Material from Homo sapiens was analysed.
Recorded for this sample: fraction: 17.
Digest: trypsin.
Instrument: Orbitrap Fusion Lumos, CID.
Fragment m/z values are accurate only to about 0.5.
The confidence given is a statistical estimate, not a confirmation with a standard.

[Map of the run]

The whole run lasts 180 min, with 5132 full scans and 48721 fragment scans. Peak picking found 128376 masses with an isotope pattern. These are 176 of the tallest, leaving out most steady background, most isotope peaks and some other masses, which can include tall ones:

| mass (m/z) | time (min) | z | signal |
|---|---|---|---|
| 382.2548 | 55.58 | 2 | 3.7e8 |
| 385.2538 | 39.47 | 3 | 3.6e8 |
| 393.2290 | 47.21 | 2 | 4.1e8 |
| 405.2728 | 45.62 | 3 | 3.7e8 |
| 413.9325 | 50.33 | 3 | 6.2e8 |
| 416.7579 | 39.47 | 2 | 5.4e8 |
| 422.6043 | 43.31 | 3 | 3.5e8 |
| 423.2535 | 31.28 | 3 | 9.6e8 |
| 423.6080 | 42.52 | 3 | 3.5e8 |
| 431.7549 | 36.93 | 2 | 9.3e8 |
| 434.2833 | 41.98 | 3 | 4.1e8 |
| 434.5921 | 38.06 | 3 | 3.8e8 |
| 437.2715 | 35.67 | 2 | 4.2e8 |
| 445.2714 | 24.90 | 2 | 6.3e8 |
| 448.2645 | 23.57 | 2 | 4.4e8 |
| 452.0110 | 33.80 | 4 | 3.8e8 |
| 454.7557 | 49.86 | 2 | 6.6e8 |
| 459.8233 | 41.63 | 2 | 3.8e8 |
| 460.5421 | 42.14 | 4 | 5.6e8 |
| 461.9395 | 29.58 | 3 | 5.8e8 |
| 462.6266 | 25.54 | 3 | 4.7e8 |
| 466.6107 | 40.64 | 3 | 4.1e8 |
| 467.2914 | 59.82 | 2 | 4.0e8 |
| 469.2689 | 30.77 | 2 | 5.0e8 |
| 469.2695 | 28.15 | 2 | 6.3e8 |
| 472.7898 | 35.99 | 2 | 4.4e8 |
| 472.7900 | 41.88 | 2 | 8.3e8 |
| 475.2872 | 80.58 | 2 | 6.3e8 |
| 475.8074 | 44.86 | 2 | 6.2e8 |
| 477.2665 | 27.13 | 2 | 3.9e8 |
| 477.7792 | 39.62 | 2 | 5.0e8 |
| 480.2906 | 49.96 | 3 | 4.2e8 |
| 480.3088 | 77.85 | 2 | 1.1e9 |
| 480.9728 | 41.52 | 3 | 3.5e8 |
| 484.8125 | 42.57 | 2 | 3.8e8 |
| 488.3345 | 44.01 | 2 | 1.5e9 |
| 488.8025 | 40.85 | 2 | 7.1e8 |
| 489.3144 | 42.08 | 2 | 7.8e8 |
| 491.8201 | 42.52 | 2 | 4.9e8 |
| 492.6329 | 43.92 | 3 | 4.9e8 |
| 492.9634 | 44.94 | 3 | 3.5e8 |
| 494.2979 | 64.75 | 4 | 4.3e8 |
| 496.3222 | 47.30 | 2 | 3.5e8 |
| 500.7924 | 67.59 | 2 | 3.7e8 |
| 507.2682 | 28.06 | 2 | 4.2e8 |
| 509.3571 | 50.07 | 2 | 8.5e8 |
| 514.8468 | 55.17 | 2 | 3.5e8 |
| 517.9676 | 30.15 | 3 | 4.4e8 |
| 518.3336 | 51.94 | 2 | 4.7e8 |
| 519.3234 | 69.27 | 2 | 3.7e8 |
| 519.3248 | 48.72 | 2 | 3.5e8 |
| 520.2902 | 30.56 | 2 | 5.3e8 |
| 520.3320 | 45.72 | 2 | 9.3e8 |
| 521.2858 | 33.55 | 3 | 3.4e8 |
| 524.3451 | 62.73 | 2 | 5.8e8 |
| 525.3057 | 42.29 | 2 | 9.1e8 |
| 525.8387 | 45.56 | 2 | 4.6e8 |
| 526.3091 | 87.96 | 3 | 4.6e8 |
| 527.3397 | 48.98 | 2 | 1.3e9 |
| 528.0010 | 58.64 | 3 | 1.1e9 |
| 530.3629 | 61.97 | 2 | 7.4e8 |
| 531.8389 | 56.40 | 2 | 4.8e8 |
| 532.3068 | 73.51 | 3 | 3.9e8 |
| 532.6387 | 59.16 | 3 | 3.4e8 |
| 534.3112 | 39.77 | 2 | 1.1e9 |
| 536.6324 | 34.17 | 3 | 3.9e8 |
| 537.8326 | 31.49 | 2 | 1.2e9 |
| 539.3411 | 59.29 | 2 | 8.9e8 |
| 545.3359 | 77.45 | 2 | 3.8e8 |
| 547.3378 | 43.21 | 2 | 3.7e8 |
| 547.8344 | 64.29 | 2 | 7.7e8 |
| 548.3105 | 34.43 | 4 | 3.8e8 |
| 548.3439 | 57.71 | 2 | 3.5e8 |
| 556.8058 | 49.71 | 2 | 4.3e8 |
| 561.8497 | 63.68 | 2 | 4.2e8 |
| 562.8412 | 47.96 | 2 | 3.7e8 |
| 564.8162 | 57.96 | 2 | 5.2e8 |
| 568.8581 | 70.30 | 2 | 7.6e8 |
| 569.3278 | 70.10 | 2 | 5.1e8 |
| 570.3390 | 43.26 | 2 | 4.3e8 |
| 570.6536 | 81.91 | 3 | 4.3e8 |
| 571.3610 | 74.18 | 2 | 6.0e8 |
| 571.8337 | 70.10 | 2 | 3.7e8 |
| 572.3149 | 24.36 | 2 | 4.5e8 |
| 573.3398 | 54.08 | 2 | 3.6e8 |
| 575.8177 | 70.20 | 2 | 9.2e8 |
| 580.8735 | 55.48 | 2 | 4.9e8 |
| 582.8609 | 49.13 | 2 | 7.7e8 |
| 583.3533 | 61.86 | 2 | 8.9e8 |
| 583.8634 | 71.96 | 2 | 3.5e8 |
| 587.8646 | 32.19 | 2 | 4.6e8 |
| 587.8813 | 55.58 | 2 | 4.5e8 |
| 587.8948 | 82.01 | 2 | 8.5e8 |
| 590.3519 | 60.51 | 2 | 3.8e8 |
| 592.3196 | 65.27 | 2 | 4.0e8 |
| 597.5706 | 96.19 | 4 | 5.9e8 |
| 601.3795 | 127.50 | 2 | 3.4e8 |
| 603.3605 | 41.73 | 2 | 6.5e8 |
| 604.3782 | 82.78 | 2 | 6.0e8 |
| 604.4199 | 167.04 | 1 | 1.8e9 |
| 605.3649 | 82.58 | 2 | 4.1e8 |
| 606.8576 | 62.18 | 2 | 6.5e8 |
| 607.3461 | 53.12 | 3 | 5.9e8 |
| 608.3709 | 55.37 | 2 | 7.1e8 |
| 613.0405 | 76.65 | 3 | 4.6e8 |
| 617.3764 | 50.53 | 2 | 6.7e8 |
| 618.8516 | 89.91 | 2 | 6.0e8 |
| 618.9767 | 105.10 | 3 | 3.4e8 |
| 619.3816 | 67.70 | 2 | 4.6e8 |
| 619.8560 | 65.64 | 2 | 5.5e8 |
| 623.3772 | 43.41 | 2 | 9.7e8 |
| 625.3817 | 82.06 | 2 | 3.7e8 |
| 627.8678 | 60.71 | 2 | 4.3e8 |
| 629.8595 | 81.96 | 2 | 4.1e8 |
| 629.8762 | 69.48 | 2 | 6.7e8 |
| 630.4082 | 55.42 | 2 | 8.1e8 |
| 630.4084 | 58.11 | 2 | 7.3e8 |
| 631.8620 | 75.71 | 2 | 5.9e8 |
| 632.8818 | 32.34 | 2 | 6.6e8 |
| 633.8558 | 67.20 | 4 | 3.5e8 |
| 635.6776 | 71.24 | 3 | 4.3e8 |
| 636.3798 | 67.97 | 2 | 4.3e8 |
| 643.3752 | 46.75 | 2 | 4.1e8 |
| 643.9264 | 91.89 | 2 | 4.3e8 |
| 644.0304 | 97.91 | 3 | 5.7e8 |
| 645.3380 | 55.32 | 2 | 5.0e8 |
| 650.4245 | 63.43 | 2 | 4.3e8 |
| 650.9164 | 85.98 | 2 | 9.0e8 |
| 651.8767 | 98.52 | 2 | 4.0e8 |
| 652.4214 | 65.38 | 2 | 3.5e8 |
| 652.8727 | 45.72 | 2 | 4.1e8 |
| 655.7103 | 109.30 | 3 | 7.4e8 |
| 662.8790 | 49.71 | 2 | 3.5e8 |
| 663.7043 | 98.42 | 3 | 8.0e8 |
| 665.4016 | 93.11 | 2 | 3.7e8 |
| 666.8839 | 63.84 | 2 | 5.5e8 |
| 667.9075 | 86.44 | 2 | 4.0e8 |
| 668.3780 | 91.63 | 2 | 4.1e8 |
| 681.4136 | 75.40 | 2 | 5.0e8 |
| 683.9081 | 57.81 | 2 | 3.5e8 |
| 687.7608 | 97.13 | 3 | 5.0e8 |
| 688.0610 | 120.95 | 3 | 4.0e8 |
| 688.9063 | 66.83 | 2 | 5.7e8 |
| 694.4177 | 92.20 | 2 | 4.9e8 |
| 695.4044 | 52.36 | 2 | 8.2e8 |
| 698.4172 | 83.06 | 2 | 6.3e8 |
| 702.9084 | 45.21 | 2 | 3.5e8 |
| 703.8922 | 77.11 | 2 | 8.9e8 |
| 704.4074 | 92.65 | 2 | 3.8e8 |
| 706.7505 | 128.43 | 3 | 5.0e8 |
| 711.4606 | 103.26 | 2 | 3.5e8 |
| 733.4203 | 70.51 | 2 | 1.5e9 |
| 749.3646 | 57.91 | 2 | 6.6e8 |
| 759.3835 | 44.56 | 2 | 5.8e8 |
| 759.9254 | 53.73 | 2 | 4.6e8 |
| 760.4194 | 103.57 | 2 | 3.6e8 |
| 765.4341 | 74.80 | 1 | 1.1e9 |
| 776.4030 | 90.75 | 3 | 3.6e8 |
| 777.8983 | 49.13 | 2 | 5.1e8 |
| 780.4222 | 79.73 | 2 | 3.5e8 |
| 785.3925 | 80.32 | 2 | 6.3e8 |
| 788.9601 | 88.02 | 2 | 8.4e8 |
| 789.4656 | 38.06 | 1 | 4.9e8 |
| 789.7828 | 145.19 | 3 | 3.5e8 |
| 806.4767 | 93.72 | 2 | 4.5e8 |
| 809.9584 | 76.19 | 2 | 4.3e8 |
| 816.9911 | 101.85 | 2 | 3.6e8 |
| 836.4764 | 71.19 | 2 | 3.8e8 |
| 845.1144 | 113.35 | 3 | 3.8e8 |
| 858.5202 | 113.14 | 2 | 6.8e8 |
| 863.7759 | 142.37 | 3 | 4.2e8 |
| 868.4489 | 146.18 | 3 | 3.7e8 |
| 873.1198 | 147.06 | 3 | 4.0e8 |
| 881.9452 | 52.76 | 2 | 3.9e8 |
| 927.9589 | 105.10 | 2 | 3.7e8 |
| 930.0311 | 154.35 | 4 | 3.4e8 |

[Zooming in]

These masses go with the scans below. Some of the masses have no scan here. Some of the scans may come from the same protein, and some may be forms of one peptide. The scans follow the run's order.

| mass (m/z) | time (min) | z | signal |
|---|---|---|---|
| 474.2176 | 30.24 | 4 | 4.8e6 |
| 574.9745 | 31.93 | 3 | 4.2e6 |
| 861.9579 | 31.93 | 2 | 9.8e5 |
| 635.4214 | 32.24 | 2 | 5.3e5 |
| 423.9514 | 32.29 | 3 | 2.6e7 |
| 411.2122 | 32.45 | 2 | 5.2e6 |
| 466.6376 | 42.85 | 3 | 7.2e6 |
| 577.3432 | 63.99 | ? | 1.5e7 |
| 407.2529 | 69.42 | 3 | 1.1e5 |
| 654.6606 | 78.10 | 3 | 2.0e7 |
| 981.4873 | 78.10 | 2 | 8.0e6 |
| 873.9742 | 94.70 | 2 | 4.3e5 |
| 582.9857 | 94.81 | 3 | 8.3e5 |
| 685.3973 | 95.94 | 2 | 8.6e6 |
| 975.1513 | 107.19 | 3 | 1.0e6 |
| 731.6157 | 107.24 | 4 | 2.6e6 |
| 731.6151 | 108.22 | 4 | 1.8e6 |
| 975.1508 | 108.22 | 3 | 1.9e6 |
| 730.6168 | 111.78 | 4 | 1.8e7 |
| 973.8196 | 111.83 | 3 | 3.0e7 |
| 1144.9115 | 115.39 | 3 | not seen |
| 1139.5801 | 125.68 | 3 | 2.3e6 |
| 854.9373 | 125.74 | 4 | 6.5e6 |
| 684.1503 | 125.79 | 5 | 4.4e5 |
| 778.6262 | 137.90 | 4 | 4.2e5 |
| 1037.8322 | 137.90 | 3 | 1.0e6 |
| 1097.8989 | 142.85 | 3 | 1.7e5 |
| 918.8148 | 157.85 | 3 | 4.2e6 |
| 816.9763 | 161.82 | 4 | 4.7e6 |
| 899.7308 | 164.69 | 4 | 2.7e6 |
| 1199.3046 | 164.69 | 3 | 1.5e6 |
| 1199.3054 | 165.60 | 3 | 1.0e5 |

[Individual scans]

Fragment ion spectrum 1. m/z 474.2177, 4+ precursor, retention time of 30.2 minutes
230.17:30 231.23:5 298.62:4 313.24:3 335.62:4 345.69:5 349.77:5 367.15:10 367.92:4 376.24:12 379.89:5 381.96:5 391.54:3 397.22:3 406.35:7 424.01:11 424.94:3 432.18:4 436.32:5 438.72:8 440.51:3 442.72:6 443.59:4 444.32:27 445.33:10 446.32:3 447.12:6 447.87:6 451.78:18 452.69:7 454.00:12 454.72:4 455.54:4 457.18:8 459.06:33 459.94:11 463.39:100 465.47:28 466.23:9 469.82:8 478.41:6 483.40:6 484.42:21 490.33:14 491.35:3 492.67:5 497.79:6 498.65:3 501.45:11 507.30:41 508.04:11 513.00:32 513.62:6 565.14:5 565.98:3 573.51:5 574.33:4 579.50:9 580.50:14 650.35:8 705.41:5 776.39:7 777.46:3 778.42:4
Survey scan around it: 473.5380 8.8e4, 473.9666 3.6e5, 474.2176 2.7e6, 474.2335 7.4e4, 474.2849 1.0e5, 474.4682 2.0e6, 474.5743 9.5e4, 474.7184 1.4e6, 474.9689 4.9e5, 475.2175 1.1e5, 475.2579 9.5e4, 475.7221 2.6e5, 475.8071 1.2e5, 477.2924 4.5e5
Annotation: none
Candidates: unidentified

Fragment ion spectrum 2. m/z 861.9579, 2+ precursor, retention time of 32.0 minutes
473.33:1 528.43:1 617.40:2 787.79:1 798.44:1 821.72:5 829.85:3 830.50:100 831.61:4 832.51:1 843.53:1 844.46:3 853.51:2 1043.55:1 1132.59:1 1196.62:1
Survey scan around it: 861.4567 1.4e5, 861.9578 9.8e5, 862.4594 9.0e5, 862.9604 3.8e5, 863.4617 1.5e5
Annotation: 473.33 y2+ +PK[TMT6plex], 617.40 y4+ +SG
Candidates:
1. [TMT6plex]-QGISSM[Oxidation]QESGPK[TMT6plex] (prob. 90%)

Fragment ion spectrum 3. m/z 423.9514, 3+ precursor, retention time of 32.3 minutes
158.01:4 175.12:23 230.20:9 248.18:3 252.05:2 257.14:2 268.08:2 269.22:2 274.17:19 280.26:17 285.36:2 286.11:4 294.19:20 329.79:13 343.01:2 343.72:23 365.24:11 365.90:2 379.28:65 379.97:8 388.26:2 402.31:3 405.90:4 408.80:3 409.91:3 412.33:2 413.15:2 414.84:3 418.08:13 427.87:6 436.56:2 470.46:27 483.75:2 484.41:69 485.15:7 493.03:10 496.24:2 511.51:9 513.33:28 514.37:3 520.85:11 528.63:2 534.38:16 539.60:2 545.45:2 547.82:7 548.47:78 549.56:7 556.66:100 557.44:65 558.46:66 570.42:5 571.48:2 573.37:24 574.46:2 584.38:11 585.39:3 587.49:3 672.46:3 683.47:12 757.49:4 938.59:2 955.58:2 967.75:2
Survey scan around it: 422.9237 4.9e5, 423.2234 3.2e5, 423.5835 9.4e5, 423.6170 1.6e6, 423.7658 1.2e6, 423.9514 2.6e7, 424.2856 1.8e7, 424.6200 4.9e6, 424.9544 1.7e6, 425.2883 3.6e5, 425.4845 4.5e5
Annotation: 175.12 y1+ +R, 513.33 y4+ +PIQ, 257.14 y4++, 584.38 y5+ +A, 683.47 y6+ +V, 587.49 b1+ +[TMT6plex]-K[TMT6plex], 294.19 b1++, 343.72 b2++ +V, 757.49 b3+ +A, 379.28 b3++, 427.87 b4++ +P, 967.75 b5+ +I, 484.41 b5++, 548.47 b6++ +Q, 286.11 y2-NH3+, 418.08 precursor-H2O+++, 514.37 y4+ iso1, 585.39 y5+ iso1
Candidates:
1. [TMT6plex]-K[TMT6plex]VAPIQR (prob. 99%)

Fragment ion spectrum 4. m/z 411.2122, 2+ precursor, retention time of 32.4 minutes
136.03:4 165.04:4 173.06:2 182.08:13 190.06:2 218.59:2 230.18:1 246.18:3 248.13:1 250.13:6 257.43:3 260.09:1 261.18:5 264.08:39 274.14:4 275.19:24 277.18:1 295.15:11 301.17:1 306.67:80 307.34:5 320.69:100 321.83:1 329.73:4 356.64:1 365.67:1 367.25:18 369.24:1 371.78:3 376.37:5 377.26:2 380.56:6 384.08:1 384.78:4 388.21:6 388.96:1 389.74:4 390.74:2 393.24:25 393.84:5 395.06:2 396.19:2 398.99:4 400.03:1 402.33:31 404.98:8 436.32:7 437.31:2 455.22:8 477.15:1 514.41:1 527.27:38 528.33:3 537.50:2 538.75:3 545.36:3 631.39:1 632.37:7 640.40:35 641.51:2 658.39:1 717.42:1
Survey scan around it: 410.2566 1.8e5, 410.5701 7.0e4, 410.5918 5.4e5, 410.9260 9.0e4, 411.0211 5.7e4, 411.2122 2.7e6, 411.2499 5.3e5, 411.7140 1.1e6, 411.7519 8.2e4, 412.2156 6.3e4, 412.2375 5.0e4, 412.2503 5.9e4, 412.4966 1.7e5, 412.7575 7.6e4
Annotation: none
Candidates: no reliable match

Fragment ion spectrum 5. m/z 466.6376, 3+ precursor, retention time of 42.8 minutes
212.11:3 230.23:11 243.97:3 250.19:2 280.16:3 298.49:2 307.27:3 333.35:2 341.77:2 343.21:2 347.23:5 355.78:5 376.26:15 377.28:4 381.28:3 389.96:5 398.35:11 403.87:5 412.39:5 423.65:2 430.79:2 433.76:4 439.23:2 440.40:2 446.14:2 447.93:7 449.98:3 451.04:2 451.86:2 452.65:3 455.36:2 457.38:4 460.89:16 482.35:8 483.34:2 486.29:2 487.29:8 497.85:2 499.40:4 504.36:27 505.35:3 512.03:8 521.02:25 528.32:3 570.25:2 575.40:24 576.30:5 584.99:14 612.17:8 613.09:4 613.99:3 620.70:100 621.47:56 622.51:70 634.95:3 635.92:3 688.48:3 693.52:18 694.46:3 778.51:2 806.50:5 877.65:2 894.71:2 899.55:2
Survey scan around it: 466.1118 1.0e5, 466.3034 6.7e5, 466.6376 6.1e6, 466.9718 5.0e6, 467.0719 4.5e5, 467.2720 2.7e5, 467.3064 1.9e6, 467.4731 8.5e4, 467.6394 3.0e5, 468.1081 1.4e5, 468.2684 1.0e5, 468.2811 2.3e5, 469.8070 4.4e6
Annotation: 376.26 y1+ +K[TMT6plex], 504.36 y2+ +Q, 575.40 y3+ +A, 688.48 y4+ +I, 899.55 y6+ +PN, 528.32 y7++ +R, 343.21 b1+ +[TMT6plex]-I, 499.40 b2+ +R, 355.78 b4++ +PN, 412.39 b5++ +I, 894.71 b6+ +A, 447.93 b6++, 512.03 b7++ +Q, 487.29 y2-NH3+, 482.35 b2-NH3+, 693.52 b4-NH3+, 460.89 precursor-H2O+++, 377.28 y1+ iso1, 483.34 b2-NH3+ iso1, 505.35 y2+ iso1, 576.30 y3+ iso1, 694.46 b4-NH3+ iso1
Candidates:
1. [TMT6plex]-IRPNIAQK[TMT6plex] (prob. 99%)

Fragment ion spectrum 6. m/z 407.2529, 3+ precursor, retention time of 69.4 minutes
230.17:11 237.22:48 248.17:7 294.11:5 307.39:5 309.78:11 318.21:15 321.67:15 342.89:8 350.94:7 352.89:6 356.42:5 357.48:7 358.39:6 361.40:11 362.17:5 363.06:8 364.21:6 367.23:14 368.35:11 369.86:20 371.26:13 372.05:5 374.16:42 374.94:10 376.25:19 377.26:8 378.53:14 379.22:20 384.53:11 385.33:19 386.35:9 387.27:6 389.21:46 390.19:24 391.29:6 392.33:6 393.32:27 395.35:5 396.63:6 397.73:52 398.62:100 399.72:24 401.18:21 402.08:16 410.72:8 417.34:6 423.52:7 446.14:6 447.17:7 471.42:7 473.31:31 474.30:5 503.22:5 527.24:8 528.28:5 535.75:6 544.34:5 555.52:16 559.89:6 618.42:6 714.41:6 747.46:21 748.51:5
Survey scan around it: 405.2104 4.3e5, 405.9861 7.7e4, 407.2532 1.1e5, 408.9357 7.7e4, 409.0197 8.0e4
Annotation: none
Candidates: unknown

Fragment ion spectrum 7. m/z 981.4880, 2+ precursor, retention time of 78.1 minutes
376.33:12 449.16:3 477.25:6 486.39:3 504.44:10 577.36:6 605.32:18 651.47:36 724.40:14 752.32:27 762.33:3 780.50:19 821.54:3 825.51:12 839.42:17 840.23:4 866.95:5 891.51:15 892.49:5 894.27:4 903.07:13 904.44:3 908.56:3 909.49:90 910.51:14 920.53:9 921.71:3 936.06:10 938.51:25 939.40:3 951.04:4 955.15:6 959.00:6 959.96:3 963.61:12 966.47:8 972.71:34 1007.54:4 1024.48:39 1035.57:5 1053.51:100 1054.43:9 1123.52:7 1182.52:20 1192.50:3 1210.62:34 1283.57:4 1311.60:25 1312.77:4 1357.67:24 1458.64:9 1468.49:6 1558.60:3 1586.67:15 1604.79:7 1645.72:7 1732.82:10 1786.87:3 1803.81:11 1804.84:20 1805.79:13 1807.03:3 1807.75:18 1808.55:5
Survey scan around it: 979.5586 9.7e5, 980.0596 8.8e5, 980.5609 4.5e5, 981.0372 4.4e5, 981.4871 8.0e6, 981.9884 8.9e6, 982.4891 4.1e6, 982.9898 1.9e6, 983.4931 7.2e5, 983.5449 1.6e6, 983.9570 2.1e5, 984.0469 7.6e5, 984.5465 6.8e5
Annotation: 376.33 y1+ +K[TMT6plex], 504.44 y2+ +Q, 651.47 y3+ +F, 780.50 y4+ +E, 909.49 y5+ +E, 1024.48 y6+ +D, 1123.52 y7+ +V, 1210.62 y8+ +S, 1357.67 y9+ +F, 1645.72 y11+ +C[Carbamidomethyl]Q, 477.25 b2+ +[TMT6plex]-SC[Carbamidomethyl], 605.32 b3+ +Q, 752.32 b4+ +F, 839.42 b5+ +S, 938.51 b6+ +V, 1053.51 b7+ +D, 1182.52 b8+ +E, 1311.60 b9+ +E, 1458.64 b10+ +F, 1586.67 b11+ +Q, 486.39 y2-H2O+, 891.51 y5-H2O+, 1007.54 y6-NH3+, 821.54 b5-H2O+, 920.53 b6-H2O+, 1035.57 b7-H2O+, 449.16 a2+, 577.36 a3+, 724.40 a4+, 1283.57 a9+, 972.71 precursor-H2O++, 840.23 b5+ iso1, 910.51 y5+ iso1, 921.71 b6-H2O+ iso1, 939.40 b6+ iso1, 1054.43 b7+ iso1, 1312.77 b9+ iso1
Candidates:
1. [TMT6plex]-SC[Carbamidomethyl]QFSVDEEFQK[TMT6plex] (prob. 99%)

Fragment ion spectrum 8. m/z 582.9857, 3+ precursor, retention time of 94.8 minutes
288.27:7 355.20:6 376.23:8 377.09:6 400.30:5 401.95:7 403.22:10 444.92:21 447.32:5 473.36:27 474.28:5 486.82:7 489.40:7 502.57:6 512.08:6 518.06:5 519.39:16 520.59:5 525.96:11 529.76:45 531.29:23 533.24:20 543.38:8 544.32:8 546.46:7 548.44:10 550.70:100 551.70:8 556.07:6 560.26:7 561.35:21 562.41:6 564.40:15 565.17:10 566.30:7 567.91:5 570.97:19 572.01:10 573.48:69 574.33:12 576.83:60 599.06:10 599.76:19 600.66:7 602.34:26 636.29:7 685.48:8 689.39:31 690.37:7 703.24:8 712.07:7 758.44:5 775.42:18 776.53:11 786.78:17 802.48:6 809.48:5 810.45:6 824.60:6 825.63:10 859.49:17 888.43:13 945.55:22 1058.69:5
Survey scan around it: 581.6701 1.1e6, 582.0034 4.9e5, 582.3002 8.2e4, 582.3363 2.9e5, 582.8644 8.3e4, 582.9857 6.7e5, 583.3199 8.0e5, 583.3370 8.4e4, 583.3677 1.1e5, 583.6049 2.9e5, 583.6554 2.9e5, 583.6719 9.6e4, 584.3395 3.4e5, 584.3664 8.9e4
Annotation: 288.27 y2+ +LR, 403.22 y3+ +D, 531.29 y4+ +Q, 602.34 y5+ +A, 689.39 y6+ +S, 802.48 y7+ +L, 401.95 y7++, 859.49 y8+ +G, 486.82 y9++ +L, 543.38 y10++ +L, 533.24 b3+ +[TMT6plex]-SDT, 775.42 b5+ +EL, 888.43 b6+ +L, 444.92 b6++, 945.55 b7+ +G, 473.36 b7++, 1058.69 b8+ +L, 529.76 b8++, 573.48 b9++ +S, 564.40 b9-H2O++, 576.83 precursor-H2O+++, 690.37 y6+ iso1, 776.53 b5+ iso1
Candidates:
1. [TMT6plex]-SDTELLGLSAQDLR (prob. 99%)

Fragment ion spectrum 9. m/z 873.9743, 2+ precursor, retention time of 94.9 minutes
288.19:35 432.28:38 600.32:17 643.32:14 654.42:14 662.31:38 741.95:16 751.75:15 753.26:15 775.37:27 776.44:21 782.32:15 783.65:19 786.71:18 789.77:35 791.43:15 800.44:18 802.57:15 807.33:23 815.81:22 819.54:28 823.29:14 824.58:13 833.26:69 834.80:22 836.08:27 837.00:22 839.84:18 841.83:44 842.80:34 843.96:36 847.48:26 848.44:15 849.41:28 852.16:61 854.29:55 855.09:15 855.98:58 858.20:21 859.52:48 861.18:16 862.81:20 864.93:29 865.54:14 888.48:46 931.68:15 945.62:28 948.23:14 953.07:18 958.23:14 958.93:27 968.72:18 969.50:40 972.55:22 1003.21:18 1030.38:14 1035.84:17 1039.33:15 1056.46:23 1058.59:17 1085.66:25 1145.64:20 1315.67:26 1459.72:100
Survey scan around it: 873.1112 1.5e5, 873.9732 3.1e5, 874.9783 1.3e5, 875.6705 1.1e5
The same neutral mass as scan 8, in a different charge state and at about the same time. Recurring here: that scan's b5+, b6+, b7+, b8+, y2+, y7+ and y8+.
Annotation: 288.19 y2+ +LR, 802.57 y7+, 859.52 y8+ +G, 972.55 y9+ +L, 1085.66 y10+ +L, 1315.67 y12+ +TE, 432.28 b2+ +[TMT6plex]-SD, 662.31 b4+ +TE, 775.37 b5+ +L, 888.48 b6+ +L, 945.62 b7+ +G, 1058.59 b8+ +L, 1145.64 b9+ +S, 1459.72 b12+ +AQD, 864.93 precursor-H2O++
Candidates:
1. [TMT6plex]-SDTELLGLSAQDLR (prob. 99%)

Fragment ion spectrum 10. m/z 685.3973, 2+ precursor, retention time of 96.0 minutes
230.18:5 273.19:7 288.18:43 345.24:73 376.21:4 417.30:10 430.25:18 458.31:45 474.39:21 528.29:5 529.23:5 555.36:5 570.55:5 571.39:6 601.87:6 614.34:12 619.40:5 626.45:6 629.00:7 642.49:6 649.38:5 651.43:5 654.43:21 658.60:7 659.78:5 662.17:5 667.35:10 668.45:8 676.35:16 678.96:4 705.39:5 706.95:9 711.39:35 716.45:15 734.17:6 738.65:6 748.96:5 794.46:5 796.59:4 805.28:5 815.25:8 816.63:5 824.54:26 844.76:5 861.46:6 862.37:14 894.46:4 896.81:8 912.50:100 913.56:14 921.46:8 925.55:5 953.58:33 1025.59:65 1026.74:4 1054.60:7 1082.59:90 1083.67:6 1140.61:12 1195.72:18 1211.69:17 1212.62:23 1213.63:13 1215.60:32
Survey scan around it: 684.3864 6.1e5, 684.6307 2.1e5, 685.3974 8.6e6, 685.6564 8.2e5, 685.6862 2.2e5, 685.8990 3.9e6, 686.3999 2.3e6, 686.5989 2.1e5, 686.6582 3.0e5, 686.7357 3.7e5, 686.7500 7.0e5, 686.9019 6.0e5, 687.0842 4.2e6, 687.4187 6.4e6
Annotation: 288.18 y2+ +LR, 417.30 y3+ +E, 716.45 y6+ +GLE, 912.50 y8+ +PV, 1025.59 y9+ +L, 345.24 b1+ +[TMT6plex]-D, 458.31 b2+ +L, 555.36 b3+ +P, 654.43 b4+ +V, 711.39 b5+ +G, 824.54 b6+ +L, 953.58 b7+ +E, 1082.59 b8+ +E, 1195.72 b9+ +L, 528.29 y4-H2O+, 894.46 y8-H2O+, 430.25 a2+, 626.45 a4+, 796.59 a6+, 925.55 a7+, 1054.60 a8+, 676.35 precursor-H2O++, 913.56 y8+ iso1, 1026.74 y9+ iso1, 1083.67 b8+ iso1
Candidates:
1. [TMT6plex]-DLPVGLEELR (prob. 99%)

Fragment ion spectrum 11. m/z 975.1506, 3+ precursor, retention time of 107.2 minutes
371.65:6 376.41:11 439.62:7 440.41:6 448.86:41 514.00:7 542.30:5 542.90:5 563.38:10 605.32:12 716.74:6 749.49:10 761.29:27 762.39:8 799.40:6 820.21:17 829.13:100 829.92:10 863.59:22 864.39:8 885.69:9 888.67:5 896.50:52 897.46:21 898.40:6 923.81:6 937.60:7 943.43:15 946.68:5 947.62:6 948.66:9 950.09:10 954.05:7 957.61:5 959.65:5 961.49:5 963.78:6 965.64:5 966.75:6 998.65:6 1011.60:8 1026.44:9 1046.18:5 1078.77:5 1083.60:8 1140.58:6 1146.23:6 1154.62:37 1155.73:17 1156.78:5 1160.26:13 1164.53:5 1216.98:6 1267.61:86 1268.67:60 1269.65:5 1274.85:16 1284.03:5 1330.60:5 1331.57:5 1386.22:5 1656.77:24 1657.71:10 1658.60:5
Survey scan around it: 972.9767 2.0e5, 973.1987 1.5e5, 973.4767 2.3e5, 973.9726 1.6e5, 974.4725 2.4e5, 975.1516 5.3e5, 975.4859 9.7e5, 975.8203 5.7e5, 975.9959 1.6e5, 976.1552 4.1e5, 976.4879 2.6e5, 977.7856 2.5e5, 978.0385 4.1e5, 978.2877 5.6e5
Annotation: 376.41 y1+ +K[TMT6plex], 605.32 y3+ +ND, 371.65 y4++ +H, 799.40 y5+ +G, 896.50 y6+ +P, 448.86 y6++, 1011.60 y7+ +D, 1140.58 y8+ +E, 1330.60 y9+ +W[Trp->Kynurenin], 1656.77 y12+ +PQT, 829.13 y12++, 885.69 y13++ +I, 563.38 b3+ +[TMT6plex]-GYI, 749.49 b4+ +W, 863.59 b5+ +N, 1026.44 b6+ +Y, 1083.60 b7+ +G, 1154.62 b8+ +A, 1267.61 b9+ +I, 1160.26 b18++, 1274.85 b20++ +ND, 864.39 b5+ iso1, 897.46 y6+ iso1, 1155.73 b8+ iso1, 1268.67 b9+ iso1, 1331.57 y9+ iso1, 1657.71 y12+ iso1
Candidates:
1. [TMT6plex]-GYIWNYGAIPQTW[Trp->Kynurenin]EDPGHNDK[TMT6plex] (prob. 90%)

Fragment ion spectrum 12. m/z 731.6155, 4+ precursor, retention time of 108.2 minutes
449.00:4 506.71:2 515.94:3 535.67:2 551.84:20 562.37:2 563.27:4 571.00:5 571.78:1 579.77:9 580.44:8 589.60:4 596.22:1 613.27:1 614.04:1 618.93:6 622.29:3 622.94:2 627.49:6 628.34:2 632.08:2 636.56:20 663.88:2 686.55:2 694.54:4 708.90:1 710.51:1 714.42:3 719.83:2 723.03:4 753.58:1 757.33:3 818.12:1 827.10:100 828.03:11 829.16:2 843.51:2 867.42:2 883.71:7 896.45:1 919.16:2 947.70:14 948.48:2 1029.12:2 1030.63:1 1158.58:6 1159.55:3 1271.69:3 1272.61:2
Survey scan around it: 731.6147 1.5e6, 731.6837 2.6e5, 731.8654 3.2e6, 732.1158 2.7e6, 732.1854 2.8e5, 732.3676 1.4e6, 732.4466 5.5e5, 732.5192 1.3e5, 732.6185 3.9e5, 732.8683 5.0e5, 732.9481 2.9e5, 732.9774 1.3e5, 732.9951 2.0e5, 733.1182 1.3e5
Annotation: 449.00 y6++, 571.00 y8++ +ED, 714.42 y10++ +TW, 827.10 y12++ +PQ, 551.84 y12+++, 919.16 y14++ +AI, 947.70 y15++ +G, 563.27 b3+ +[TMT6plex]-GYI, 867.42 b5+ +W[Trp->Kynurenin]N, 1158.58 b8+ +YGA, 579.77 b8++, 1271.69 b9+ +I, 636.56 b9++, 1159.55 b8+ iso1, 1272.61 b9+ iso1
Candidates:
1. [TMT6plex]-GYIW[Trp->Kynurenin]NYGAIPQTWEDPGHNDK[TMT6plex] (prob. 90%)

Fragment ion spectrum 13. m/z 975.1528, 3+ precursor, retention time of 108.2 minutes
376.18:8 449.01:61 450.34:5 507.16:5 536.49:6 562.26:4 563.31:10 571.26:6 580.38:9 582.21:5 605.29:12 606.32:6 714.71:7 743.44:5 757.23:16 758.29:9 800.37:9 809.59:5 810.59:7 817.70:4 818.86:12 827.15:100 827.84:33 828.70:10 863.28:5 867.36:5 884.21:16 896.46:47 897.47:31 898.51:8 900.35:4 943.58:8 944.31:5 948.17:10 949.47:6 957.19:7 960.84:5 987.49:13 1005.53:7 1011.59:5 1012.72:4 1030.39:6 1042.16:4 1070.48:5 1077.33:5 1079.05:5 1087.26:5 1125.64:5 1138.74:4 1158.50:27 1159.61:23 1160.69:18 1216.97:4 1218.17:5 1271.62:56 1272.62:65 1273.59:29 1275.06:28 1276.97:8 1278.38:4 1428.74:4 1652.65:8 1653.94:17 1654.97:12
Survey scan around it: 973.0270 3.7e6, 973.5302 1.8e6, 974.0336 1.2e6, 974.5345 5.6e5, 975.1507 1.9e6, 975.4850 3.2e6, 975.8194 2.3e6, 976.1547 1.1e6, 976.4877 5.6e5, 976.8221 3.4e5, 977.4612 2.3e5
The same neutral mass as scan 12, in a different charge state and at about the same time. Recurring here: scan 12's b3+, b5+, b8+, b9+, y6++ and y12++.
Annotation: 376.18 y1+ +K[TMT6plex], 605.29 y3+ +ND, 896.46 y6+ +PGH, 449.01 y6++, 1011.59 y7+ +D, 1652.65 y12+, 827.15 y12++, 450.34 b2+ +[TMT6plex]-GY, 563.31 b3+ +I, 867.36 b5+ +W[Trp->Kynurenin]N, 1030.39 b6+ +Y, 1158.50 b8+ +GA, 1271.62 b9+ +I, 957.19 b14++, 1216.97 b19++, 1275.06 b20++ +D, 1070.48 b7-NH3+, 1005.53 b15-H2O++, 606.32 y3+ iso1, 897.47 y6+ iso1, 1012.72 y7+ iso1, 1159.61 b8+ iso1
Candidates:
1. [TMT6plex]-GYIW[Trp->Kynurenin]NYGAIPQTWEDPGHNDK[TMT6plex] (prob. 85%)

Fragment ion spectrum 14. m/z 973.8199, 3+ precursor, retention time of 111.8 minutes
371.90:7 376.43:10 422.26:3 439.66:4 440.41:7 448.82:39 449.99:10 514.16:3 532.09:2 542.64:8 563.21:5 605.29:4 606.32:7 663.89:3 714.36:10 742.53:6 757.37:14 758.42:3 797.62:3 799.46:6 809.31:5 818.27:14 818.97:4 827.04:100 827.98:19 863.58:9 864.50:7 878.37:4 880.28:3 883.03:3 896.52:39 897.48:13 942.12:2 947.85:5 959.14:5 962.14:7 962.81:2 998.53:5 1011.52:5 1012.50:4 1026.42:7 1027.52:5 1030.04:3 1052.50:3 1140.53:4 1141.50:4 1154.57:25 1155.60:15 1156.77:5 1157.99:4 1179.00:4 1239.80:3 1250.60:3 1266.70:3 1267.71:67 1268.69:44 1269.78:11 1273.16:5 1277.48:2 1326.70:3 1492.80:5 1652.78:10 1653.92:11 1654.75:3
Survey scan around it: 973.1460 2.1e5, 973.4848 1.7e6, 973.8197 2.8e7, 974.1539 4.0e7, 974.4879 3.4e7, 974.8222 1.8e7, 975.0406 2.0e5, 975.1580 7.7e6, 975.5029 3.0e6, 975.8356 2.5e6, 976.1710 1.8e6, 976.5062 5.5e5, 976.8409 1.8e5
Compared with scan 11, the neutral mass is about 3.99 Da lighter. Recurring here: scan 11's y1+, y3+, y4++, y5+, y6+, y6++, y7+ and y8+. Moved by the same mass, divided by the ion's charge: that scan's y9+ to 1326.70, y12+ to 1652.78, y12++ to 827.04.
Annotation: 376.43 y1+ +K[TMT6plex], 605.29 y3+ +ND, 742.53 y4+ +H, 371.90 y4++, 799.46 y5+ +G, 896.52 y6+ +P, 448.82 y6++, 1011.52 y7+ +D, 1140.53 y8+ +E, 1326.70 y9+ +W, 663.89 y9++, 714.36 y10++ +T, 1652.78 y12+ +PQ, 827.04 y12++, 1179.00 y18++, 563.21 b3+ +[TMT6plex]-GYI, 863.58 b5+ +WN, 1026.42 b6+ +Y, 542.64 b7++ +G, 1154.57 b8+ +A, 1267.71 b9+ +I, 1492.80 b11+ +PQ, 797.62 b12++ +T, 1250.60 b9-NH3+, 422.26 a2+, 897.48 y6+ iso1, 1027.52 b6+ iso1, 1141.50 y8+ iso1, 1155.60 b8+ iso1, 1268.69 b9+ iso1, 1653.92 y12+ iso1
Candidates:
1. [TMT6plex]-GYIWNYGAIPQTWEDPGHNDK[TMT6plex] (prob. 99%)

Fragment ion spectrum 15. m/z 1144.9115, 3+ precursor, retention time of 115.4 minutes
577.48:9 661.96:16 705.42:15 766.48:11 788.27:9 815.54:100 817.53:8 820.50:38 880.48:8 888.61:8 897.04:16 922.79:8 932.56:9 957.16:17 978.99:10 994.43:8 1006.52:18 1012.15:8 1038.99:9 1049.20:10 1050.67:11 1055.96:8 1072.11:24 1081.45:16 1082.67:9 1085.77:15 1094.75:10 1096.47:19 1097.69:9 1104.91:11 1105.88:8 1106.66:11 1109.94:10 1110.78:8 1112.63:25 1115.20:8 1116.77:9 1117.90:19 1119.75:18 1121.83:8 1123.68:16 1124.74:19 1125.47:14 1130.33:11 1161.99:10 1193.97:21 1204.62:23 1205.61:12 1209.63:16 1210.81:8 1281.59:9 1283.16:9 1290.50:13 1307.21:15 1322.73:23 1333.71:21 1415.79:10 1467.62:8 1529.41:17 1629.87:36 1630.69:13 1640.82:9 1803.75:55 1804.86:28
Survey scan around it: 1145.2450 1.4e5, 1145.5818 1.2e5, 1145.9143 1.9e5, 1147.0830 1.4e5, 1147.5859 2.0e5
Annotation: 766.48 y4+, 880.48 y5+ +N, 994.43 y7+ +GG, 1081.45 y8+ +S, 1209.63 y9+ +Q, 1322.73 y10+ +I, 661.96 y10++, 1629.87 y13+ +PPI, 815.54 y13++, 897.04 y14++ +Y, 1050.67 y16++ +M[Oxidation]C[Carbamidomethyl], 1115.20 y17++ +E, 1307.21 y21++, 577.48 b3+ +[TMT6plex]-YLA, 705.42 b5+ +GA, 820.50 b6+ +D, 1204.62 b10+, 1333.71 b11+ +E, 1640.82 b13+ +M[Oxidation]C[Carbamidomethyl], 1803.75 b14+ +Y, 1055.96 b17++ +PPI, 1112.63 b18++ +I, 1415.79 b24++, 1529.41 b26++ +NL, 1205.61 b10+ iso1, 1210.81 y9+ iso1, 1630.69 y13+ iso1, 1804.86 b14+ iso1
Candidates:
1. [TMT6plex]-YLAGADPSTVEM[Oxidation]C[Carbamidomethyl]YPPIIQSGGNYNLK[TMT6plex] (prob. 99%)

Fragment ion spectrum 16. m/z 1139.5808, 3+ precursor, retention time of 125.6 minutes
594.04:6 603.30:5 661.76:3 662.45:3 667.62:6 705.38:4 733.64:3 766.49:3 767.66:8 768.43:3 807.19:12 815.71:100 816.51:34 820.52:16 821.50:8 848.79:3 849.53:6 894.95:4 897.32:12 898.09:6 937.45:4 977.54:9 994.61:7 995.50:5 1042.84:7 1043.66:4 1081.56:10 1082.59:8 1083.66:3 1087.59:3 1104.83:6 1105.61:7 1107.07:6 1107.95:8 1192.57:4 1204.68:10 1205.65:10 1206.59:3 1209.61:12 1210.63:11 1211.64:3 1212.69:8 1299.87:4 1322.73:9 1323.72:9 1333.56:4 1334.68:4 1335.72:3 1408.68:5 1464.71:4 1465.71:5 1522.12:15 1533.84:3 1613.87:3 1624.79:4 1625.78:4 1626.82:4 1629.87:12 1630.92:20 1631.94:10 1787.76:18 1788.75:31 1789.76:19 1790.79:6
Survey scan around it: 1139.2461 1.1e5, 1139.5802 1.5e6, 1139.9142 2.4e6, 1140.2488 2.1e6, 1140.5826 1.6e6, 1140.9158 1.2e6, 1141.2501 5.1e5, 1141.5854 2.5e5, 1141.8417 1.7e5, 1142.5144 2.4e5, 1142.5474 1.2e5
Compared with scan 15, the neutral mass is about 15.99 Da lighter. The peaks in common include that scan's y4+, y7+, y8+, y9+, y10+, y13+, y13++ and y14++. Shifted by that mass, divided by the ion's charge: scan 15's b13+ to 1624.79, b14+ to 1787.76, y17++ to 1107.07.
Annotation: 603.30 y3+ +NLK[TMT6plex], 766.49 y4+ +Y, 937.45 y6+ +GN, 994.61 y7+ +G, 1081.56 y8+ +S, 1209.61 y9+ +Q, 1322.73 y10+ +I, 1629.87 y13+ +PPI, 815.71 y13++, 897.32 y14++ +Y, 1107.07 y17++ +EMC[Carbamidomethyl], 705.38 b5+, 820.52 b6+ +D, 1105.61 b9+ +PST, 1204.68 b10+ +V, 1333.56 b11+ +E, 1464.71 b12+ +M, 1624.79 b13+ +C[Carbamidomethyl], 1787.76 b14+ +Y, 1192.57 y9-NH3+, 1087.59 b9-H2O+, 821.50 b6+ iso1, 995.50 y7+ iso1, 1082.59 y8+ iso1, 1210.63 y9+ iso1, 1323.72 y10+ iso1, 1334.68 b11+ iso1, 1625.78 b13+ iso1
Candidates:
1. [TMT6plex]-YLAGADPSTVEMC[Carbamidomethyl]YPPIIQSGGNYNLK[TMT6plex] (prob. 99%)

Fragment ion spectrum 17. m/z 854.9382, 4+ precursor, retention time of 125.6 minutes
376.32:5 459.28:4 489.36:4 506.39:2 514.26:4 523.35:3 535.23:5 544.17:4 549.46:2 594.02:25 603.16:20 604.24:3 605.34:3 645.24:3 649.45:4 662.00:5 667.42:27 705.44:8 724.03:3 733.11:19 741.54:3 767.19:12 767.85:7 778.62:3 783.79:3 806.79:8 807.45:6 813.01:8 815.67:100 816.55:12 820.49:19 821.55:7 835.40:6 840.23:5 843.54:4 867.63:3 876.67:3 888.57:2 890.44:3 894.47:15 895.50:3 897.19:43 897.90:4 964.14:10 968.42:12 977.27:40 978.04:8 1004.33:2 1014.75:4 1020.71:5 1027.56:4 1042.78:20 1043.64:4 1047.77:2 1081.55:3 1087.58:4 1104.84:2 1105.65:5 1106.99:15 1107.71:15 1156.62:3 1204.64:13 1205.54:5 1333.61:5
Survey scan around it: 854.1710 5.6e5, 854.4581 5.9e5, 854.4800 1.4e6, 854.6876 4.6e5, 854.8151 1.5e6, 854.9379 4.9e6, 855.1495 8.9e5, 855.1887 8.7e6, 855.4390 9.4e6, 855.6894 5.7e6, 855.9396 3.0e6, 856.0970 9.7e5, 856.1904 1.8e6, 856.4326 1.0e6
The same neutral mass as scan 16, at another charge and at about the same time. Recurring here: that scan's b6+, b9+, b10+, b11+, y8+, y13++, y14++ and y17++.
Annotation: 376.32 y1+ +K[TMT6plex], 489.36 y2+ +L, 1081.55 y8+, 767.19 y12++, 815.67 y13++ +P, 897.19 y14++ +Y, 977.27 y15++ +C[Carbamidomethyl], 1042.78 y16++ +M, 1106.99 y17++ +E, 1156.62 y18++ +V, 506.39 b2+ +[TMT6plex]-YL, 705.44 b5+ +AGA, 820.49 b6+ +D, 1105.65 b9+ +PST, 1204.64 b10+ +V, 1333.61 b11+ +E, 667.42 b11++, 733.11 b12++ +M, 813.01 b13++ +C[Carbamidomethyl], 894.47 b14++ +Y, 1087.58 b9-H2O+, 549.46 a3+, 603.16 y3+ or b10++, 968.42 y15-H2O++ or y15-NH3++, 821.55 b6+ iso1, 1205.54 b10+ iso1
Candidates:
1. [TMT6plex]-YLAGADPSTVEMC[Carbamidomethyl]YPPIIQSGGNYNLK[TMT6plex] (prob. 99%)

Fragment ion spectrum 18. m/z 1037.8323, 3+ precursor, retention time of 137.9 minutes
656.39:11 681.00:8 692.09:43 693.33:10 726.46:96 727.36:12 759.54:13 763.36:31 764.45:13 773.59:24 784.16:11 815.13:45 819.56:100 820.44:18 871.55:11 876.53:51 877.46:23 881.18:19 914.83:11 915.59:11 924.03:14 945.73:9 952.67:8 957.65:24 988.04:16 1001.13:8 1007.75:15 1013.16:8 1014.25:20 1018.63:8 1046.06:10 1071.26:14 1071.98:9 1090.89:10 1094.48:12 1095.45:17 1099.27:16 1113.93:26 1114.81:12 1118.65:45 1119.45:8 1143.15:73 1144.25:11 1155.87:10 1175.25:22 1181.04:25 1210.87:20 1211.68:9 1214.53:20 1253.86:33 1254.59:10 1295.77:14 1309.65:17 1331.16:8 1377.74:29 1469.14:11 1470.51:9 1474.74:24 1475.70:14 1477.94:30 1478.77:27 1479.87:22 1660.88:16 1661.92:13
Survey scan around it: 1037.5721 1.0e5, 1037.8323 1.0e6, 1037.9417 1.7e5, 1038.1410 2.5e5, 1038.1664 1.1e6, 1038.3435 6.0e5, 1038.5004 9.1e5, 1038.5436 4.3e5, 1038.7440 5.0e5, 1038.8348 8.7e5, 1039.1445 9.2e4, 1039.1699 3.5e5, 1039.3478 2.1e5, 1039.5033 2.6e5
Annotation: 784.16 y5+, 1094.48 y7+ +YF, 726.46 y8++ +K[TMT6plex], 819.56 y10++ +AD, 1118.65 y15++, 1175.25 y16++ +L, 1210.87 y17++ +A, 1295.77 y19++ +GI, 692.09 b4+, 763.36 b5+ +A, 876.53 b6+ +L, 1474.74 b11+, 773.59 b12++ +A, 1660.88 b13+ +D, 1309.65 b18++, 1469.14 b20++ +C[Carbamidomethyl]C[Carbamidomethyl], 764.45 b5+ iso1, 877.46 b6+ iso1, 1475.70 b11+ iso1, 1661.92 b13+ iso1
Candidates:
1. [TMT6plex]-EYGIALPC[Carbamidomethyl]LLDADK[TMT6plex]YFC[Carbamidomethyl]EC[Carbamidomethyl]C[Carbamidomethyl]R (prob. 99%)

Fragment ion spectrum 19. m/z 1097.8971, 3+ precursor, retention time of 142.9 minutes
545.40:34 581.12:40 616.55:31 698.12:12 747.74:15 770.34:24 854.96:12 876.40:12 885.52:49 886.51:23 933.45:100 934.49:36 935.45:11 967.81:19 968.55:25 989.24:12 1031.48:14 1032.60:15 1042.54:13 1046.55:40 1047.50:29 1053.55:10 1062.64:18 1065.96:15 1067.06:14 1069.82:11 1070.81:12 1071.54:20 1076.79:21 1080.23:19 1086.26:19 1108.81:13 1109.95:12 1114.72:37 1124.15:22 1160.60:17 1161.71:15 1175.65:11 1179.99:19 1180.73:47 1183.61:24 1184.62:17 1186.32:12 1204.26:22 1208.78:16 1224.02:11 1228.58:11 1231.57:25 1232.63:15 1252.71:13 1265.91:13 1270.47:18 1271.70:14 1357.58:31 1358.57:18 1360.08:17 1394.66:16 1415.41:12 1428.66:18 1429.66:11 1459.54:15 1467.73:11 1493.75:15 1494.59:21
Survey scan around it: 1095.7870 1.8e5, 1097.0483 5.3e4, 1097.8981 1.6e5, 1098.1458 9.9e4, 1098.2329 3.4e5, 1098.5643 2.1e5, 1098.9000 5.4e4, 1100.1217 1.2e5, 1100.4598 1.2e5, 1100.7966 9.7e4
Annotation: 876.40 y8+, 933.45 y9+ +G, 1046.55 y10+ +I, 1183.61 y11+ +H, 1270.47 y12+ +S, 1357.58 y13+ +S, 1428.66 y14+ +A, 1031.48 y19++, 1204.26 y23++, 1467.73 y29++, 885.52 b7+, 1032.60 b8+ +F, 545.40 b9++ +G, 1160.60 b10+ +A, 1231.57 b11+ +A, 616.55 b11++, 1394.66 b12+ +Y, 1493.75 b13+ +V, 1179.99 b21++, 1208.78 b22++ +G, 1265.91 b23++ +N, 1459.54 b27++, 1071.54 b9-H2O+, 1114.72 b20-H2O++, 1252.71 y12-H2O+ or y24-H2O++, 886.51 b7+ iso1, 934.49 y9+ iso1, 1047.50 y10+ iso1, 1161.71 b10+ iso1, 1184.62 y11+ iso1, 1232.63 b11+ iso1, 1358.57 y13+ iso1, 1429.66 y14+ iso1
Candidates:
1. [TMT6plex]-ELGGAIDFGAAYVLEQASSHIGNSTQATVR (prob. 99%)

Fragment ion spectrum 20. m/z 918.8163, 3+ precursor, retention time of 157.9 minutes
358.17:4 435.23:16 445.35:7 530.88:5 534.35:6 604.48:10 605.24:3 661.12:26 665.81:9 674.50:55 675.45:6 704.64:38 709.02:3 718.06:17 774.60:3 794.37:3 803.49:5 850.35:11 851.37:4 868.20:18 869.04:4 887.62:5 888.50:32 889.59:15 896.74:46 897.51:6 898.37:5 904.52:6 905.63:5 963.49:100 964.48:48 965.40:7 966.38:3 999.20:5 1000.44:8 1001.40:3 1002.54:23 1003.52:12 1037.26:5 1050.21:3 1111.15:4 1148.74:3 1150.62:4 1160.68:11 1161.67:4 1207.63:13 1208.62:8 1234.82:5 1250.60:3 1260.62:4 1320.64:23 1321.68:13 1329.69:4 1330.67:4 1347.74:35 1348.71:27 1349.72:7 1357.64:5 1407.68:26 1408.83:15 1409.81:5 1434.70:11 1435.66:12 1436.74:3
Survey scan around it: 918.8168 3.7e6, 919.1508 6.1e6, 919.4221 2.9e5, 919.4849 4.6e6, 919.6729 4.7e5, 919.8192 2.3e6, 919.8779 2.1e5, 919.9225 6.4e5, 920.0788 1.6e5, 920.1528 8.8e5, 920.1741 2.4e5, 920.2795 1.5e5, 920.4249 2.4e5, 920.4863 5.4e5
Annotation: 435.23 y3+ +FIR, 534.35 y4+ +V, 888.50 y7+ +PQE, 1002.54 y8+ +N, 1250.60 y10+ +TF, 1347.74 y11+ +P, 674.50 y11++, 1434.70 y12+ +S, 718.06 y12++, 774.60 y13++ +L, 896.74 y15++ +PF, 850.35 b5+, 963.49 b6+ +I, 1207.63 b8+ +PF, 604.48 b8++, 1320.64 b9+ +L, 661.12 b9++, 1407.68 b10+ +S, 704.64 b10++, 803.49 b12++ +PT, 1111.15 b17++, 1160.68 b18++ +V, 1329.69 y11-H2O+, 794.37 b12-H2O++, 868.20 b13-H2O++, 665.81 y11-NH3++ or y11-H2O++, 851.37 b5+ iso1, 889.59 y7+ iso1, 964.48 b6+ iso1, 1003.52 y8+ iso1, 1208.62 b8+ iso1, 1321.68 b9+ iso1, 1348.71 y11+ iso1, 1408.83 b10+ iso1, 1435.66 y12+ iso1
Candidates:
1. [TMT6plex]-NYVEDIPFLSPTFNPQEVFIR (prob. 99%)

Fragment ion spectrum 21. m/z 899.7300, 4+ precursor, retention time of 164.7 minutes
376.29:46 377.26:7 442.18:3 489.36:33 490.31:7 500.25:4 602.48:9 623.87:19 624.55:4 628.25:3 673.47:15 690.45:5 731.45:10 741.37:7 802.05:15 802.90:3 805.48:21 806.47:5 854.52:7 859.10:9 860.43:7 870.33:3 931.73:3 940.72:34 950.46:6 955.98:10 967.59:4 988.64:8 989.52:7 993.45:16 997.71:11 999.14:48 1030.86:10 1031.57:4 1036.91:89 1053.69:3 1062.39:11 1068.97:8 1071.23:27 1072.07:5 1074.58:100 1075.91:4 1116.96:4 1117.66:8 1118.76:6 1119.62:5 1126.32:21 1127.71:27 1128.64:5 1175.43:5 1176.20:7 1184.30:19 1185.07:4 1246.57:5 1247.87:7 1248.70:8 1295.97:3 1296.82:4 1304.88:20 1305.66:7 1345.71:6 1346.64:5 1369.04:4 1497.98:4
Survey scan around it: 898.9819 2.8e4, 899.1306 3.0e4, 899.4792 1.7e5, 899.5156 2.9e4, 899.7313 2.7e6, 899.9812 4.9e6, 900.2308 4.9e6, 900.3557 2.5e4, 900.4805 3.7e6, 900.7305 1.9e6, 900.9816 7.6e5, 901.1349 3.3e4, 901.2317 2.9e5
Annotation: 376.29 y1+ +K[TMT6plex], 489.36 y2+ +L, 602.48 y3+ +L, 731.45 y4+ +E, 860.43 y5+ +E, 988.64 y6+ +Q, 1062.39 y15++, 1126.32 y16++ +Q, 690.45 b4+, 805.48 b5+ +D, 1117.66 b8+ +PSQ, 1246.57 b9+ +E, 623.87 b9++, 1345.71 b10+ +V, 1071.23 b16++, 1127.71 b17++ +L, 1184.30 b18++ +L, 1304.88 b20++ +QL, 1497.98 b23++ +QEE, 673.47 b10++ or b4-NH3+, 802.05 y11++ or b12++, 859.10 b13++ or y12++, 940.72 y13++ or b14++, 997.71 y14++ or b15++, 377.26 y1+ iso1, 490.31 y2+ iso1, 806.47 b5+ iso1, 1346.64 b10+ iso1
Candidates:
1. [TMT6plex]-TLM[Oxidation]VDPSQEVQENYNFLLQLQEELLK[TMT6plex] (prob. 99%)

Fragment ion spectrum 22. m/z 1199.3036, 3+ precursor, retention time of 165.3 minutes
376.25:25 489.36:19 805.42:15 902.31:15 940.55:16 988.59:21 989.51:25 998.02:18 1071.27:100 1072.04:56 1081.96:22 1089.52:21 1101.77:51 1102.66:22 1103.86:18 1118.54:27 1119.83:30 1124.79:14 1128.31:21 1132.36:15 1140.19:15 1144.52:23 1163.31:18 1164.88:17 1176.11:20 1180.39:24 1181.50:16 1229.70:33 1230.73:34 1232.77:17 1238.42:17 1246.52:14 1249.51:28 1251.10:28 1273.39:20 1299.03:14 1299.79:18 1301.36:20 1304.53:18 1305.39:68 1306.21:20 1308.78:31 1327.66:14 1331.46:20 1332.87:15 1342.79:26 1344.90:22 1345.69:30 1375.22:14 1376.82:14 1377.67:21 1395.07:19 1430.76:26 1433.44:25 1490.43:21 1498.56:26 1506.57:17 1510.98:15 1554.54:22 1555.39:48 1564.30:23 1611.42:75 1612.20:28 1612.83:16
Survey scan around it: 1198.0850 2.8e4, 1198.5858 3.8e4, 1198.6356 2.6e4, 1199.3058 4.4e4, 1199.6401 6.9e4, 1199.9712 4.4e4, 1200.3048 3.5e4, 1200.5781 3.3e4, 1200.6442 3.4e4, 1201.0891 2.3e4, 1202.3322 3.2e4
The same neutral mass as scan 21, at another charge. Shared peaks include scan 21's b5+, b9+, b10+, b16++, y1+, y2+ and y6+.
Annotation: 376.25 y1+ +K[TMT6plex], 489.36 y2+ +L, 988.59 y6+, 1101.77 y7+ +L, 1229.70 y8+ +Q, 1342.79 y9+ +L, 1176.11 y17++, 805.42 b5+, 989.51 b7+ +PS, 1246.52 b9+ +QE, 1345.69 b10+ +V, 1071.27 b16++, 1433.44 b22++, 1554.54 b24++ +EL, 1327.66 b10-H2O+, 1118.54 b17-H2O++, 1089.52 a8+, 940.55 y13++ or b14++, 1304.53 y19++ or b20++, 1102.66 y7+ iso1
Candidates:
1. [TMT6plex]-TLM[Oxidation]VDPSQEVQENYNFLLQLQEELLK[TMT6plex] (prob. 99%)

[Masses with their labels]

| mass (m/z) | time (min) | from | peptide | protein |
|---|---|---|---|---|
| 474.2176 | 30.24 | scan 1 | unknown | - |
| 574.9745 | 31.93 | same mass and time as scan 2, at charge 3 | [TMT6plex]-QGISSM[Oxidation]QESGPK[TMT6plex] | GTF2E2 |
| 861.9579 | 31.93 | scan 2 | [TMT6plex]-QGISSM[Oxidation]QESGPK[TMT6plex] | GTF2E2 |
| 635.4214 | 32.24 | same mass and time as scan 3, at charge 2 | [TMT6plex]-K[TMT6plex]VAPIQR | GTF2E2 |
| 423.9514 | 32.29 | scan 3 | [TMT6plex]-K[TMT6plex]VAPIQR | GTF2E2 |
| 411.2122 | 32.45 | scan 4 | unknown | - |
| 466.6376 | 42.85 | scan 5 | [TMT6plex]-IRPNIAQK[TMT6plex] | SUPT16H |
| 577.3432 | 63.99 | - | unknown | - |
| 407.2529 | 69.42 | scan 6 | unknown | - |
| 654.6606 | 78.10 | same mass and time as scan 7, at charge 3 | [TMT6plex]-SC[Carbamidomethyl]QFSVDEEFQK[TMT6plex] | GTF2E2 |
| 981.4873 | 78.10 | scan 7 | [TMT6plex]-SC[Carbamidomethyl]QFSVDEEFQK[TMT6plex] | GTF2E2 |
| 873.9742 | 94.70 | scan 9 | [TMT6plex]-SDTELLGLSAQDLR | KDM5C |
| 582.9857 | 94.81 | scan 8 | [TMT6plex]-SDTELLGLSAQDLR | KDM5C |
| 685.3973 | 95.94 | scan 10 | [TMT6plex]-DLPVGLEELR | KDM5C (or a close relative) |
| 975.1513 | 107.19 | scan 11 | [TMT6plex]-GYIWNYGAIPQTW[Trp->Kynurenin]EDPGHNDK[TMT6plex] | PPA1 |
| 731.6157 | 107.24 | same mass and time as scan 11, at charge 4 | [TMT6plex]-GYIWNYGAIPQTW[Trp->Kynurenin]EDPGHNDK[TMT6plex] | PPA1 |
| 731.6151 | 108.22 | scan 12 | [TMT6plex]-GYIW[Trp->Kynurenin]NYGAIPQTWEDPGHNDK[TMT6plex] | PPA1 |
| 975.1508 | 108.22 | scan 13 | [TMT6plex]-GYIW[Trp->Kynurenin]NYGAIPQTWEDPGHNDK[TMT6plex] | PPA1 |
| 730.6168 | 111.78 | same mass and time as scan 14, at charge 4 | [TMT6plex]-GYIWNYGAIPQTWEDPGHNDK[TMT6plex] | PPA1 |
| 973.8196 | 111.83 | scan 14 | [TMT6plex]-GYIWNYGAIPQTWEDPGHNDK[TMT6plex] | PPA1 |
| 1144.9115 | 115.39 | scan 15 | [TMT6plex]-YLAGADPSTVEM[Oxidation]C[Carbamidomethyl]YPPIIQSGGNYNLK[TMT6plex] | SUPT16H |
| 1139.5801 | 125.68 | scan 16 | [TMT6plex]-YLAGADPSTVEMC[Carbamidomethyl]YPPIIQSGGNYNLK[TMT6plex] | SUPT16H |
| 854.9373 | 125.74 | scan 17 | [TMT6plex]-YLAGADPSTVEMC[Carbamidomethyl]YPPIIQSGGNYNLK[TMT6plex] | SUPT16H |
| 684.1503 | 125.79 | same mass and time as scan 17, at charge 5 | [TMT6plex]-YLAGADPSTVEMC[Carbamidomethyl]YPPIIQSGGNYNLK[TMT6plex] | SUPT16H |
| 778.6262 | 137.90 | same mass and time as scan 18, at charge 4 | [TMT6plex]-EYGIALPC[Carbamidomethyl]LLDADK[TMT6plex]YFC[Carbamidomethyl]EC[Carbamidomethyl]C[Carbamidomethyl]R | NUB1 |
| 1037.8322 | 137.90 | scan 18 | [TMT6plex]-EYGIALPC[Carbamidomethyl]LLDADK[TMT6plex]YFC[Carbamidomethyl]EC[Carbamidomethyl]C[Carbamidomethyl]R | NUB1 |
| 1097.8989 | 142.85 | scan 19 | [TMT6plex]-ELGGAIDFGAAYVLEQASSHIGNSTQATVR | ATL3 |
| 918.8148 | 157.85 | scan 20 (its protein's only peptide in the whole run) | [TMT6plex]-NYVEDIPFLSPTFNPQEVFIR | ACP6 (rests on one peptide) |
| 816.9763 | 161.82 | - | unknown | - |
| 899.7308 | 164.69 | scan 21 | [TMT6plex]-TLM[Oxidation]VDPSQEVQENYNFLLQLQEELLK[TMT6plex] | SUPT16H |
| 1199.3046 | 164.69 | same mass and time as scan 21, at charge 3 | [TMT6plex]-TLM[Oxidation]VDPSQEVQENYNFLLQLQEELLK[TMT6plex] | SUPT16H |
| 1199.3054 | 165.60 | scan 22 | [TMT6plex]-TLM[Oxidation]VDPSQEVQENYNFLLQLQEELLK[TMT6plex] | SUPT16H |

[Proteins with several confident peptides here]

- Scans 2, 3 and 7: 3 peptides of Transcription initiation factor IIE subunit beta (GTF2E2, P29084). These scans cover residues 207-218 and 240-258 of its 291 residues.
- Scans 5, 15, 16, 17, 21 and 22: 3 peptides of FACT complex subunit SPT16 (SUPT16H, Q9Y5B9). These scans cover residues 230-256, 289-314 and 667-674 of its 1047 residues.
- Scans 8, 9 and 10: 2 peptides of Lysine-specific demethylase 5C (KDM5C, P41229). These scans cover residues 1060-1069 and 1128-1141 of its 1560 residues. 1 of the peptides could also come from a close relative.